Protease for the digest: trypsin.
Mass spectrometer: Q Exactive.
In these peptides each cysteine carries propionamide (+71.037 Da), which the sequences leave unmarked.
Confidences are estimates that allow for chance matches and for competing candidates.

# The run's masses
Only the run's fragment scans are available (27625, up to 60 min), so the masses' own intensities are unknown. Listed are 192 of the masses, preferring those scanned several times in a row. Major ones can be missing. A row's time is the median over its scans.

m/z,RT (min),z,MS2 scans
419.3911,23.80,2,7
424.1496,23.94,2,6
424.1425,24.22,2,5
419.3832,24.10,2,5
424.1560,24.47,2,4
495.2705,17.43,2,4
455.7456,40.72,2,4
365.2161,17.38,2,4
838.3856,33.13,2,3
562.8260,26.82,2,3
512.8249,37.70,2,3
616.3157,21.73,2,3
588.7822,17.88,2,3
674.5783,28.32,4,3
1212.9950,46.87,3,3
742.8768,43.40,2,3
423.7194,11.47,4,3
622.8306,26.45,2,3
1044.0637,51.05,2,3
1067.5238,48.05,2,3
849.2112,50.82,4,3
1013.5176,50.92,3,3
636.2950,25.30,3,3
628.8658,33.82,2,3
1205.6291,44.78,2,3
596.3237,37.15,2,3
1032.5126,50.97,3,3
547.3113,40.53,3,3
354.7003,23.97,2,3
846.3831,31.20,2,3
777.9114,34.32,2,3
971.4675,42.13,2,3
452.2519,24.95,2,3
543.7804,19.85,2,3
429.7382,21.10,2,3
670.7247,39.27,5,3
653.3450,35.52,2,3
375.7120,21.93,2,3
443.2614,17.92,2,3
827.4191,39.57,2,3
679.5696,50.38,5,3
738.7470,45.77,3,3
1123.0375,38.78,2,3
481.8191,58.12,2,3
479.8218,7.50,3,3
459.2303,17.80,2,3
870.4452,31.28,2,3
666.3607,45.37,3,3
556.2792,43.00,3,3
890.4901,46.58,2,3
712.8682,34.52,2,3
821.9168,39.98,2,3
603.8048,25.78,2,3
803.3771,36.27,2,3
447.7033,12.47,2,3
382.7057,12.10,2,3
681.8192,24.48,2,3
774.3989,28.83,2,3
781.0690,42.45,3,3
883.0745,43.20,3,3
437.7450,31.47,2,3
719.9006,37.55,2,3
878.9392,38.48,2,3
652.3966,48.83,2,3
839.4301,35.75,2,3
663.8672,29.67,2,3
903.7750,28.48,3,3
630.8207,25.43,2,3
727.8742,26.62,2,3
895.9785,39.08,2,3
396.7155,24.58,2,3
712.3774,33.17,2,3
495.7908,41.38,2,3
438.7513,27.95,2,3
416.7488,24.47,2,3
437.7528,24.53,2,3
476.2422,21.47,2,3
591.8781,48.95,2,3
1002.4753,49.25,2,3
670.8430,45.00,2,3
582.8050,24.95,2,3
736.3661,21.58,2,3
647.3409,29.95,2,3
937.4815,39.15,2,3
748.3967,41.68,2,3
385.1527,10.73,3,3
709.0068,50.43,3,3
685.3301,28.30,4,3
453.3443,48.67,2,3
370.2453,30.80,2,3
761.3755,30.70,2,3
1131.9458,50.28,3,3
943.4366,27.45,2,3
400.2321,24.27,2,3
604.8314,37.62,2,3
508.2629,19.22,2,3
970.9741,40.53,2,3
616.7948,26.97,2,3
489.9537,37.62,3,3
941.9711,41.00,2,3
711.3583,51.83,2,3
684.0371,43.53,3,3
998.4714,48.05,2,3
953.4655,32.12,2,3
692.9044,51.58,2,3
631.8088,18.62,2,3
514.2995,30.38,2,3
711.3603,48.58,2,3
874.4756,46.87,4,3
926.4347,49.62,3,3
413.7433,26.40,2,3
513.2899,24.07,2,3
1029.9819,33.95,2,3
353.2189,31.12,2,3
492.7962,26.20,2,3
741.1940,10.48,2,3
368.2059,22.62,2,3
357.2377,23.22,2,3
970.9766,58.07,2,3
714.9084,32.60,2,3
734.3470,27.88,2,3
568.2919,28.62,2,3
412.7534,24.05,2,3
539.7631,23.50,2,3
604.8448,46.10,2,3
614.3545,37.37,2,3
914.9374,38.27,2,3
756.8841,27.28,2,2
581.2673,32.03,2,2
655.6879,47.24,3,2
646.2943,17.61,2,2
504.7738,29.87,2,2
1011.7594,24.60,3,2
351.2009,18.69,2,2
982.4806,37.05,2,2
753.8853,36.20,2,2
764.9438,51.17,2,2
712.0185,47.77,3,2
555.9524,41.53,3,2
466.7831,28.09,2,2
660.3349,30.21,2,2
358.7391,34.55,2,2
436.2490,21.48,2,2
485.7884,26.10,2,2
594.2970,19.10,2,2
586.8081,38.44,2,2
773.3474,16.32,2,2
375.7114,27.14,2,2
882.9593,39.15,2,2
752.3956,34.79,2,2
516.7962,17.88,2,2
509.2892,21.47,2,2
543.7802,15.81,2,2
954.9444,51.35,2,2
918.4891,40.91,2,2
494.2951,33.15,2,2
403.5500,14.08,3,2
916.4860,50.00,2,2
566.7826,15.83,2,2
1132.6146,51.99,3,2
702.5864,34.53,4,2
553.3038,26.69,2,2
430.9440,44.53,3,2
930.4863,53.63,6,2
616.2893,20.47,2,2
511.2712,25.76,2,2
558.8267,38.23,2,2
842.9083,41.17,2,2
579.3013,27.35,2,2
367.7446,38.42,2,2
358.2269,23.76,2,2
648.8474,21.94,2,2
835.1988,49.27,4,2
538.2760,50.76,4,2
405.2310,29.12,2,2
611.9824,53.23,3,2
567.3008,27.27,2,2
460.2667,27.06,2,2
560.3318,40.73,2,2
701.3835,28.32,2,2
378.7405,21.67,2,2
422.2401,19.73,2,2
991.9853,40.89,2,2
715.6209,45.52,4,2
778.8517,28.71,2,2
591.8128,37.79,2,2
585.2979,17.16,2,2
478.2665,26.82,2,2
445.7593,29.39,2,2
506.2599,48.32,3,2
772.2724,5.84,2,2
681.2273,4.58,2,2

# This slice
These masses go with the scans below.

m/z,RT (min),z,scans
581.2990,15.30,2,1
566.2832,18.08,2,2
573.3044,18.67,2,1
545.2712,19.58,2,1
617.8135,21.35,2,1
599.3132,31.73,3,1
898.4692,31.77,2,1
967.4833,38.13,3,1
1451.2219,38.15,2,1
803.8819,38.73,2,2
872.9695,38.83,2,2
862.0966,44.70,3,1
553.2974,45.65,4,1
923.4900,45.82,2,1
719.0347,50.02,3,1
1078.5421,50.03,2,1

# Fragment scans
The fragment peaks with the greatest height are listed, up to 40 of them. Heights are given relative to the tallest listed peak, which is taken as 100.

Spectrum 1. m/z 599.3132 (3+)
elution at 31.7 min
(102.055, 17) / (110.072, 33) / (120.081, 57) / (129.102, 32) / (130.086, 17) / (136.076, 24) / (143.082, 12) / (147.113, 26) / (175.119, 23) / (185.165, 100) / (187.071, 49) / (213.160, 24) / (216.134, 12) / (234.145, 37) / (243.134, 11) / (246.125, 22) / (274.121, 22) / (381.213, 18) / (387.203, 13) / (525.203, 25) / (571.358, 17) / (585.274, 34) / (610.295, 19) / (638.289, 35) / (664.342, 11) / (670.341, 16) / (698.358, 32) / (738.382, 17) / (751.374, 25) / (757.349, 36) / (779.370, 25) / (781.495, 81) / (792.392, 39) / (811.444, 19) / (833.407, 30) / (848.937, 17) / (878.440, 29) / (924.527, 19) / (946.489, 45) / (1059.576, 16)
Proposed peptide: VLGNTDHIIYTSTFSK [firm]
Annotated peaks: 110.072: Imm-H, 120.081: Imm-F, 129.102: y1-18, 130.086: y1-17, 136.076: Imm-Y, 147.113: y1, 185.165: a2, 213.160: b2, 216.134: y2-18, 234.145: y2, 381.213: y3, 670.341: y6, 792.392: y14(2+), 833.407: y7, 848.937: y15(2+), 946.489: y8, 1059.576: y9

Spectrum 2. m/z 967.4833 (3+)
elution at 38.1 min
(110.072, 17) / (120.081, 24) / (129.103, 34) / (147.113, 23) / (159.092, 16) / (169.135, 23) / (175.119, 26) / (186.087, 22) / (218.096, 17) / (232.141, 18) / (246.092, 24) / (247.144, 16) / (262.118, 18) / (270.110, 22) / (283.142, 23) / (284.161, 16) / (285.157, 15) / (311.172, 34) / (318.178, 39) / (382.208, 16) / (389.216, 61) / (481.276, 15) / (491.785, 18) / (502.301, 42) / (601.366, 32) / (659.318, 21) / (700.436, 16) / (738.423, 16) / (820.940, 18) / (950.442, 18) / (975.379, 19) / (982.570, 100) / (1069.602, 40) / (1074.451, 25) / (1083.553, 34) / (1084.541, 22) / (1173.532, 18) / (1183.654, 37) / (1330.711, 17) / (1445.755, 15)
Proposed peptide: ACEESAQGQVVSPVNFNSPGQVVIAGNK [firm]
Annotated peaks: 120.081: Imm-F, 129.103: y1-18, 147.113: y1, 186.087: int QG, 218.096: a2, 246.092: b2, 262.118: int NF, 283.142: int PGQ, 284.161: int VSP, 285.157: int GQV, 311.172: int PVN, 318.178: y3, 382.208: int PGQV, 389.216: y4, 481.276: int PGQVV, 491.785: y10(2+), 502.301: y5, 601.366: y6, 659.318: int PVNFNS, 700.436: y7, 820.940: y16(2+), 975.379: b9, 982.570: y10, 1069.602: y11, 1074.451: b10, 1173.532: b11, 1183.654: y12, 1330.711: y13

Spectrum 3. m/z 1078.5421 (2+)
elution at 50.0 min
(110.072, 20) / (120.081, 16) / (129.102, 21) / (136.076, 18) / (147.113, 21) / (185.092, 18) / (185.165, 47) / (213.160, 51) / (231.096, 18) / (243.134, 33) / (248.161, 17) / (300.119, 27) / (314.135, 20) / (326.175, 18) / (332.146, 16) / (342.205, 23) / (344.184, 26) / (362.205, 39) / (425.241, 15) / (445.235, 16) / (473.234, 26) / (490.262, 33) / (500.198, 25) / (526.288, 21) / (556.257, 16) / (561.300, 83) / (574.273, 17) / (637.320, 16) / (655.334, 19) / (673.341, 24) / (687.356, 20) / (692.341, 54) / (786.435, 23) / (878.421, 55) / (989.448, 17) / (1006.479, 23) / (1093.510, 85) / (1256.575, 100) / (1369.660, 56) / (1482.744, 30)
Proposed peptide: VLETTELLYSQWMAQNTK picked at isotope +1 [firm]
Annotated peaks: 129.102: y1-18, 136.076: Imm-Y, 147.113: y1, 185.165: a2, 213.160: b2, 231.096: int ET, 243.134: int LE, 248.161: y2, 314.135: int ETT-18, 332.146: int ETT, 342.205: b3, 344.184: int LET, 362.205: y3, 425.241: b4-18, 473.234: y4-17, 490.262: y4, 526.288: b5-18, 561.300: y5, 655.334: b6-18, 673.341: b6, 692.341: y6, 878.421: y7, 989.448: y8-17, 1006.479: y8, 1093.510: y9, 1256.575: y10, 1369.660: y11, 1482.744: y12

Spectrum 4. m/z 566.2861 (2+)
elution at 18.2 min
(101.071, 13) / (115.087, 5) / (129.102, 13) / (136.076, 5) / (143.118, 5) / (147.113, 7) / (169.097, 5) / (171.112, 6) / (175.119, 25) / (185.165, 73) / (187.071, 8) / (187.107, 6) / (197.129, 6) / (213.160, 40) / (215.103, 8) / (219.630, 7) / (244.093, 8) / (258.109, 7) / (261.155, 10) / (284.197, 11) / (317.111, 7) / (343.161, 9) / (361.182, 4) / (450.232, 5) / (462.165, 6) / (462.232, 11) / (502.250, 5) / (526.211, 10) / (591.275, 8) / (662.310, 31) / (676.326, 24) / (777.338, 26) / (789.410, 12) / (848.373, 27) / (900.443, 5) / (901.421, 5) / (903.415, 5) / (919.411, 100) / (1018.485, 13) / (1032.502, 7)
Proposed peptide: IVAADAETADR [firm]
Annotated peaks: 143.118: int VA-28, 171.112: int VA, 175.119: y1, 185.165: a2, 187.071: int AD, 213.160: b2, 258.109: int AAD, 284.197: b3, 361.182: y3, 462.232: y4, 591.275: y5, 662.310: y6, 777.338: y7, 848.373: y8, 919.411: y9, 1018.485: y10

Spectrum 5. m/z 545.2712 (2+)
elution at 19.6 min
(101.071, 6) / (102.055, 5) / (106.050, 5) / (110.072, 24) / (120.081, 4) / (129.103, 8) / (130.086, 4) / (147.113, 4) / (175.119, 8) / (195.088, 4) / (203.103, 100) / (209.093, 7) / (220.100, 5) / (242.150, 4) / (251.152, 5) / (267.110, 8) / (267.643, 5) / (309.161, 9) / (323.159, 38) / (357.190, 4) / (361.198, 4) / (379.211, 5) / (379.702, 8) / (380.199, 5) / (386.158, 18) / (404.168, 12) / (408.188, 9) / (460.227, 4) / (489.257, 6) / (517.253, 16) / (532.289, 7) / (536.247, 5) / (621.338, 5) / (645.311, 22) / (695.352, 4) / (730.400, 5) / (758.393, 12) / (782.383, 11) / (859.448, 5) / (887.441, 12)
Proposed peptide: HEHIQLEPS [tentative]; else HEHLQLEPS [tentative]
The I/L forms fit the peaks equally well.
Annotated peaks for the first candidate: 101.071: Imm-Q, 102.055: Imm-E, 106.050: y1, 110.072: Imm-H, 203.103: y2, 242.150: int IQ, 251.152: int HI, 267.110: b2, 323.159: b5(2+), 379.211: int HIQ, 379.702: b6(2+), 386.158: b3-18, 404.168: b3, 489.257: a4, 517.253: b4, 645.311: b5, 730.400: a6, 758.393: b6, 859.448: a7, 887.441: b7

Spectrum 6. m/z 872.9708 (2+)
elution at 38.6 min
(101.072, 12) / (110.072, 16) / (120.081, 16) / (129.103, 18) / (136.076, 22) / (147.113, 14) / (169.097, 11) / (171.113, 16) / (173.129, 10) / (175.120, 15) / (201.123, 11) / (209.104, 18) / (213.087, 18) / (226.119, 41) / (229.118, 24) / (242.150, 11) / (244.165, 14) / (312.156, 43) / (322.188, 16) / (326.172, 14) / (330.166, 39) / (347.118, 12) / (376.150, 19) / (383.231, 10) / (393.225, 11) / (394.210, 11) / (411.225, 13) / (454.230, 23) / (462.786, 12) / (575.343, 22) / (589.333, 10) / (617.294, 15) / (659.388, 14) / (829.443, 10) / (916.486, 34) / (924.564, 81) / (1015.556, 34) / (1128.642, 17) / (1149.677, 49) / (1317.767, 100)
Proposed peptide: YPDLQIVGGNVATAAGAK [good]
Annotated peaks: 101.072: Imm-Q, 129.103: y1-18, 136.076: Imm-Y, 147.113: y1, 201.123: y2-17, 326.172: int PDL, 376.150: b3, 454.230: int PDLQ, 589.333: y7, 617.294: b5, 829.443: b7, 916.486: y11, 1015.556: y12, 1128.642: y13

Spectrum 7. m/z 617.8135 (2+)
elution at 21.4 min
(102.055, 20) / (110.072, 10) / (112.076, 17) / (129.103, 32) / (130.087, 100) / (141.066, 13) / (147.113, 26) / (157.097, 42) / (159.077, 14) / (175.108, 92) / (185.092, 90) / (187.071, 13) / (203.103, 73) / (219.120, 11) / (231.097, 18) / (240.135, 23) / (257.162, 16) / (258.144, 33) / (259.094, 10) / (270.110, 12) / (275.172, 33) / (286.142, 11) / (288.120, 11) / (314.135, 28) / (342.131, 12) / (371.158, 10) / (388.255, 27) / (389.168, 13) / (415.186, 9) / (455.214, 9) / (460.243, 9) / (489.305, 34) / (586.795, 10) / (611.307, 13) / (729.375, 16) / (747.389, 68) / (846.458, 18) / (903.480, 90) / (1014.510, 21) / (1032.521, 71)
Proposed peptide: TTEGVEETLQK [firm]
Annotated peaks: 102.055: Imm-E, 129.103: y1-18, 130.087: y1-17, 147.113: y1, 157.097: int GV, 159.077: int EG-28, 175.108: a2, 185.092: b2-18, 187.071: int EG, 203.103: b2, 231.097: int TE, 257.162: y2-18, 258.144: y2-17, 259.094: int EE, 270.110: int TEG-18, 275.172: y2, 286.142: int EGV, 288.120: int TEG, 314.135: b3-18, 371.158: b4-18, 388.255: y3, 389.168: b4, 415.186: int EGVE, 489.305: y4, 729.375: y6-18, 747.389: y6, 846.458: y7, 903.480: y8, 1014.510: y9-18, 1032.521: y9

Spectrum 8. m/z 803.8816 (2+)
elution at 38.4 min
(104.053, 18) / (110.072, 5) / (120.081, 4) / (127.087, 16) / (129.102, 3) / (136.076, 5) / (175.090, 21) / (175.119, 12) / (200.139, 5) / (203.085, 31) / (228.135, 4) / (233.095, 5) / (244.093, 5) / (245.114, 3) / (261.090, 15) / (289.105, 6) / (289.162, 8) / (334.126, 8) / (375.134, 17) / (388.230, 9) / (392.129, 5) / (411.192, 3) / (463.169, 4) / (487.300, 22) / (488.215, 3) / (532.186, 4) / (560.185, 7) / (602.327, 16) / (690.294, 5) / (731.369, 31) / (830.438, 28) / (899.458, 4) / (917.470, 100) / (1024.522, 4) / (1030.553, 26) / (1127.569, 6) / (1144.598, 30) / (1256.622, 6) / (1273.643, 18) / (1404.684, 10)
Proposed peptide: AMMENLSVEDVVNR [firm]
Annotated peaks: 104.053: Imm-M, 175.090: a2, 175.119: y1, 200.139: int NL-28, 203.085: b2, 228.135: int NL, 233.095: int ME-28, 244.093: int EN, 261.090: int ME, 289.162: y2, 334.126: b3, 375.134: int MEN, 388.230: y3, 392.129: int MME, 463.169: b4, 487.300: y4, 488.215: int MENL, 560.185: b5-17, 602.327: y5, 690.294: b6, 731.369: y6, 830.438: y7, 899.458: y8-18, 917.470: y8, 1030.553: y9, 1127.569: y10-17, 1144.598: y10, 1256.622: y11-17, 1273.643: y11, 1404.684: y12

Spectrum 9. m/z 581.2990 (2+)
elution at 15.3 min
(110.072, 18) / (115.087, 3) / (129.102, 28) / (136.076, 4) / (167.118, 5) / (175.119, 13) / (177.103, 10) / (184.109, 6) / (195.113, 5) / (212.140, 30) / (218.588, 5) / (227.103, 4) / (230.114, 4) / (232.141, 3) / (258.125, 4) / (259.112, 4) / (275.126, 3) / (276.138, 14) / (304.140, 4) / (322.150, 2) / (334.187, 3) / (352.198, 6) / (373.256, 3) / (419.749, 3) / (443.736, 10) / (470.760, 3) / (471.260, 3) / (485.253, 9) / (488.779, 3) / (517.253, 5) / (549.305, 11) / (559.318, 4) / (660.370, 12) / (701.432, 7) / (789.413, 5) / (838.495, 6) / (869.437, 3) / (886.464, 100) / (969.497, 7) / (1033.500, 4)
Proposed peptide: KM(ox)PETGEVVR [firm]
Annotated peaks: 175.119: y1, 212.140: b2-64, 227.103: int PE, 258.125: b2-18, 259.112: b2-17, 276.138: b2, 373.256: y3, 443.736: y8(2+), 485.253: y9-64(2+), 517.253: y9(2+), 549.305: prec-64(2+), 559.318: y5, 660.370: y6, 789.413: y7, 869.437: y8-17, 886.464: y8, 969.497: y9-64, 1033.500: y9

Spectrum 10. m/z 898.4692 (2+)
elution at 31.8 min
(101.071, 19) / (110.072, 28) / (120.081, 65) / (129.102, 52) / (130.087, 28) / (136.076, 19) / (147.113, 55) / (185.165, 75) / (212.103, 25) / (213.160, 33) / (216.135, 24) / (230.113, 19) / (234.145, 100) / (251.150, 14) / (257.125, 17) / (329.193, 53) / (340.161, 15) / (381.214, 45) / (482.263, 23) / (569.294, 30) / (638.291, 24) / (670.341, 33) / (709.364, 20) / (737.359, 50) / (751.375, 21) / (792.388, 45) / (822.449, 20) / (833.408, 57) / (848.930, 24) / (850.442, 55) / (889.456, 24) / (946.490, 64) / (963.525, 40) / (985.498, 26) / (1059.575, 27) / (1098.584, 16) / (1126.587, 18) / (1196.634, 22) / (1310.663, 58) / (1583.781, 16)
The same neutral mass as scan 1, at another charge and at about the same time. Shared peaks include that scan's y2, y3, y6, y7, y8, y9, y14(2+) and y15(2+).
Proposed peptide: VLGNTDHIIYTSTFSK [firm]
Annotated peaks: 110.072: Imm-H, 120.081: Imm-F, 129.102: y1-18, 130.087: y1-17, 136.076: Imm-Y, 147.113: y1, 185.165: a2, 213.160: b2, 216.135: y2-18, 234.145: y2, 251.150: int HI, 381.214: y3, 482.263: y4, 569.294: y5, 670.341: y6, 709.364: a7, 737.359: b7, 792.388: y14(2+), 822.449: a8, 833.408: y7, 848.930: y15(2+), 850.442: b8, 889.456: prec-18(2+), 946.490: y8, 963.525: b9, 1059.575: y9, 1126.587: b10, 1196.634: y10, 1583.781: y14

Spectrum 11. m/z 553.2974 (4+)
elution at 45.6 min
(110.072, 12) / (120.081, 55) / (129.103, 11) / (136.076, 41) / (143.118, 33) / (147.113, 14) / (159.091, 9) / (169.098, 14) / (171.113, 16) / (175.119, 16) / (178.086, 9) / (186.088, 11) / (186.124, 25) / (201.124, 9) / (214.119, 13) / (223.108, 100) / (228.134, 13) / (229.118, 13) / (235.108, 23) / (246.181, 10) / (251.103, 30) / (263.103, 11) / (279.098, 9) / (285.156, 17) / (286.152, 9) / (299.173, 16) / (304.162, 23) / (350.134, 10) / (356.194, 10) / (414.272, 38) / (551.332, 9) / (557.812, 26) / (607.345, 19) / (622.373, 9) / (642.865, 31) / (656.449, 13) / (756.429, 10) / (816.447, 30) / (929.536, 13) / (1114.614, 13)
Proposed peptide: SYIDFAGGIAVNALGHAHPAVK picked at isotope +2 [firm]
Annotated peaks: 110.072: Imm-H, 120.081: Imm-F, 129.103: y1-18, 136.076: Imm-Y, 143.118: int GI-28, 147.113: y1, 169.098: int PA, 171.113: int GI, 186.088: int NA, 186.124: int VN-28, 201.124: int ID-28, 214.119: int VN, 223.108: a2, 228.134: int GGI, 229.118: int ID, 235.108: int DF-28, 246.181: y2, 251.103: b2, 263.103: int DF, 285.156: int AVN, 299.173: int NAL, 356.194: int AVNA, 414.272: y4, 551.332: y5, 557.812: y11(2+), 607.345: y12(2+), 622.373: y6, 642.865: y13(2+), 756.429: y16(2+), 816.447: y8, 929.536: y9, 1114.614: y11

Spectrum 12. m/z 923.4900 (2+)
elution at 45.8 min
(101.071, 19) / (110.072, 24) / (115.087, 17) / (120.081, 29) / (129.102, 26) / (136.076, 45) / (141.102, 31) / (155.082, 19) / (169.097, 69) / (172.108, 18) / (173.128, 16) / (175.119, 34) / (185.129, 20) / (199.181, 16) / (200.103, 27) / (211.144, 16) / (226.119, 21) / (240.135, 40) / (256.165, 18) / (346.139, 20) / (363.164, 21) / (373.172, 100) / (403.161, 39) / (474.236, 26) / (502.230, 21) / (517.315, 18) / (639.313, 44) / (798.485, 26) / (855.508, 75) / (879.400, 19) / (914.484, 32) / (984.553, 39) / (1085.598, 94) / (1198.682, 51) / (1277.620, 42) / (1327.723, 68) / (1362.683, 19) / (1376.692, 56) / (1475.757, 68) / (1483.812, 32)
Proposed peptide: QAYGVEITEGPLAGLTAR [firm]
Annotated peaks: 101.071: a1, 136.076: Imm-Y, 155.082: int GP, 172.108: a2, 175.119: y1, 185.129: int LA, 200.103: b2, 211.144: int PL, 346.139: b3-17, 363.164: b3, 403.161: b4-17, 502.230: b5-17, 517.315: y5, 798.485: y8, 855.508: y9, 914.484: prec-18(2+), 984.553: y10, 1085.598: y11, 1198.682: y12, 1327.723: y13, 1483.812: y15

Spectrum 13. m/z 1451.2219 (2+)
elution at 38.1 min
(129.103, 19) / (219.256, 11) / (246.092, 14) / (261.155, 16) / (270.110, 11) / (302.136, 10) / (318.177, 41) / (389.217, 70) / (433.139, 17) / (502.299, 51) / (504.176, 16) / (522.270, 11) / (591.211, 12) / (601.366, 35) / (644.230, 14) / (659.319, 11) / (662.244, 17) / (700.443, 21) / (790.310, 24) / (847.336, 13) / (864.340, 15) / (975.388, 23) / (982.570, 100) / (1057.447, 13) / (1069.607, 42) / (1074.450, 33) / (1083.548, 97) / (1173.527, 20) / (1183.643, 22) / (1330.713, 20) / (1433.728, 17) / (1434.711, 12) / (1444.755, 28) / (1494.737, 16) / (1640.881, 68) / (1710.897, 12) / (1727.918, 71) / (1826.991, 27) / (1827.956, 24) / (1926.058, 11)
Proposed peptide: ACEESAQGQVVSPVNFNSPGQVVIAGNK picked at isotope +1 [firm]
Annotated peaks: 129.103: y1-18, 246.092: b2, 261.155: y2, 318.177: y3, 389.217: y4, 433.139: int CEE, 502.299: y5, 504.176: b4, 591.211: b5, 601.366: y6, 644.230: b6-18, 659.319: int PVNFNS, 662.244: b6, 700.443: y7, 790.310: b7, 847.336: b8, 975.388: b9, 982.570: y10, 1069.607: y11, 1074.450: b10, 1173.527: b11, 1183.643: y12, 1330.713: y13, 1444.755: y14, 1640.881: y16, 1710.897: y17-17, 1727.918: y17, 1826.991: y18, 1926.058: y19

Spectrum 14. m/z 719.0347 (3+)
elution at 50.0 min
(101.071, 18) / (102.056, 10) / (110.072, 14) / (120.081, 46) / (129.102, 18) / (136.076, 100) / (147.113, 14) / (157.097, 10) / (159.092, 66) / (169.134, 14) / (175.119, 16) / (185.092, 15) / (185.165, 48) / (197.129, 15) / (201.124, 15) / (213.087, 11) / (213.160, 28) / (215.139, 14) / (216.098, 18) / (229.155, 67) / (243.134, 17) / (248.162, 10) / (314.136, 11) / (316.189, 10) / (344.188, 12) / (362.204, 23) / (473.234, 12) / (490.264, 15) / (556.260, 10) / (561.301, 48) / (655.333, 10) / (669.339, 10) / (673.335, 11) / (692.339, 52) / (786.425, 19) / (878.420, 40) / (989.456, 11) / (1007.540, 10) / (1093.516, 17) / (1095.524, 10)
Proposed peptide: VLETTELLYSQWMAQNTK [firm]
Annotated peaks: 101.071: Imm-Q, 102.056: Imm-E, 129.102: y1-18, 136.076: Imm-Y, 147.113: y1, 159.092: Imm-W, 185.165: a2, 213.160: b2, 215.139: int LE-28, 216.098: int SQ, 243.134: int LE, 248.162: y2, 362.204: y3, 473.234: y4-17, 490.264: y4, 561.301: y5, 655.333: b6-18, 673.335: b6, 692.339: y6, 786.425: b7, 878.420: y7, 989.456: y8-17, 1093.516: y9

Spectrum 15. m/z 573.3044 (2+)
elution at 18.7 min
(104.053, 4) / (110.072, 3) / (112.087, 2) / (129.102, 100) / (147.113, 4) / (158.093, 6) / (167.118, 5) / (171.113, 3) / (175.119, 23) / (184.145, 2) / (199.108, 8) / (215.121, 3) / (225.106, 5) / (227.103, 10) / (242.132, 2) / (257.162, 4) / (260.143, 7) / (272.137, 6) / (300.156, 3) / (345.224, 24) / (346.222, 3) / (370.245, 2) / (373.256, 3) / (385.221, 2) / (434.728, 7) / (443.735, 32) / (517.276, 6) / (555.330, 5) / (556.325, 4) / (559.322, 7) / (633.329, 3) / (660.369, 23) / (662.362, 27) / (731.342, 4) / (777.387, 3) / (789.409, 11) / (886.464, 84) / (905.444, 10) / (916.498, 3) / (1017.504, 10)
Against scan 9, this peptide measures about 15.99 Da lighter. Shared peaks include that scan's y1, y3, y5, y6, y7, y8 and y8(2+). Moved by the same mass: scan 9's b2 to 260.143, y9 to 1017.504.
Proposed peptide: KMPETGEVVR [firm]
Annotated peaks: 104.053: Imm-M, 112.087: Imm-R-17, 158.093: y1-17, 175.119: y1, 199.108: int PE-28, 227.103: int PE, 242.132: b2-18, 257.162: y2-17, 260.143: b2, 373.256: y3, 434.728: y8-18(2+), 443.735: y8(2+), 559.322: y5, 660.369: y6, 789.409: y7, 886.464: y8, 1017.504: y9

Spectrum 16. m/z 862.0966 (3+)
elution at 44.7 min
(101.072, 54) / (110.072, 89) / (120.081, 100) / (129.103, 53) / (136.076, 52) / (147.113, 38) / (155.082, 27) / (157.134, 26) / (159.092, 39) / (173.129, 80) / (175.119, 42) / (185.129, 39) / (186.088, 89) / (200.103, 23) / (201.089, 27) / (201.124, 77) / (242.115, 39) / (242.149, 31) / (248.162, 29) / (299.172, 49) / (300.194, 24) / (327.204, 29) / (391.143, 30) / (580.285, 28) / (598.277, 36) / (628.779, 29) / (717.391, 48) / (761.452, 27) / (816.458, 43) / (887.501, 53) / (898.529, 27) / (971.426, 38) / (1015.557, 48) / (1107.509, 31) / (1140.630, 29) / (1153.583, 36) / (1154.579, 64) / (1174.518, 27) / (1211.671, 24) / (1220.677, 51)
Proposed peptide: ERQEQQEQEAAEIQAVTAIAEGR [good]
Annotated peaks: 101.072: Imm-Q, 175.119: y1, 628.779: b10(2+), 717.391: y7, 816.458: y8, 887.501: y9, 1015.557: y10

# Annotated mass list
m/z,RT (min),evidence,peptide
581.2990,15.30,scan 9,KM(ox)PETGEVVR
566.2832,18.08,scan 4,IVAADAETADR
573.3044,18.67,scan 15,KMPETGEVVR
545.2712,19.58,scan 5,HEHIQLEPS (I or L uncertain)
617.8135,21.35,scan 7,TTEGVEETLQK
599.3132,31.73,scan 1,VLGNTDHIIYTSTFSK
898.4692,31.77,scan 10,VLGNTDHIIYTSTFSK
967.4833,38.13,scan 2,ACEESAQGQVVSPVNFNSPGQVVIAGNK
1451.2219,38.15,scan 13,ACEESAQGQVVSPVNFNSPGQVVIAGNK picked at isotope +1
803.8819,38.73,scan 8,AMMENLSVEDVVNR
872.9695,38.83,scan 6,YPDLQIVGGNVATAAGAK
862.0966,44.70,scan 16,ERQEQQEQEAAEIQAVTAIAEGR
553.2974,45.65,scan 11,SYIDFAGGIAVNALGHAHPAVK picked at isotope +2
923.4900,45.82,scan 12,QAYGVEITEGPLAGLTAR
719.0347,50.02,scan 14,VLETTELLYSQWMAQNTK
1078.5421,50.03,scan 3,VLETTELLYSQWMAQNTK picked at isotope +1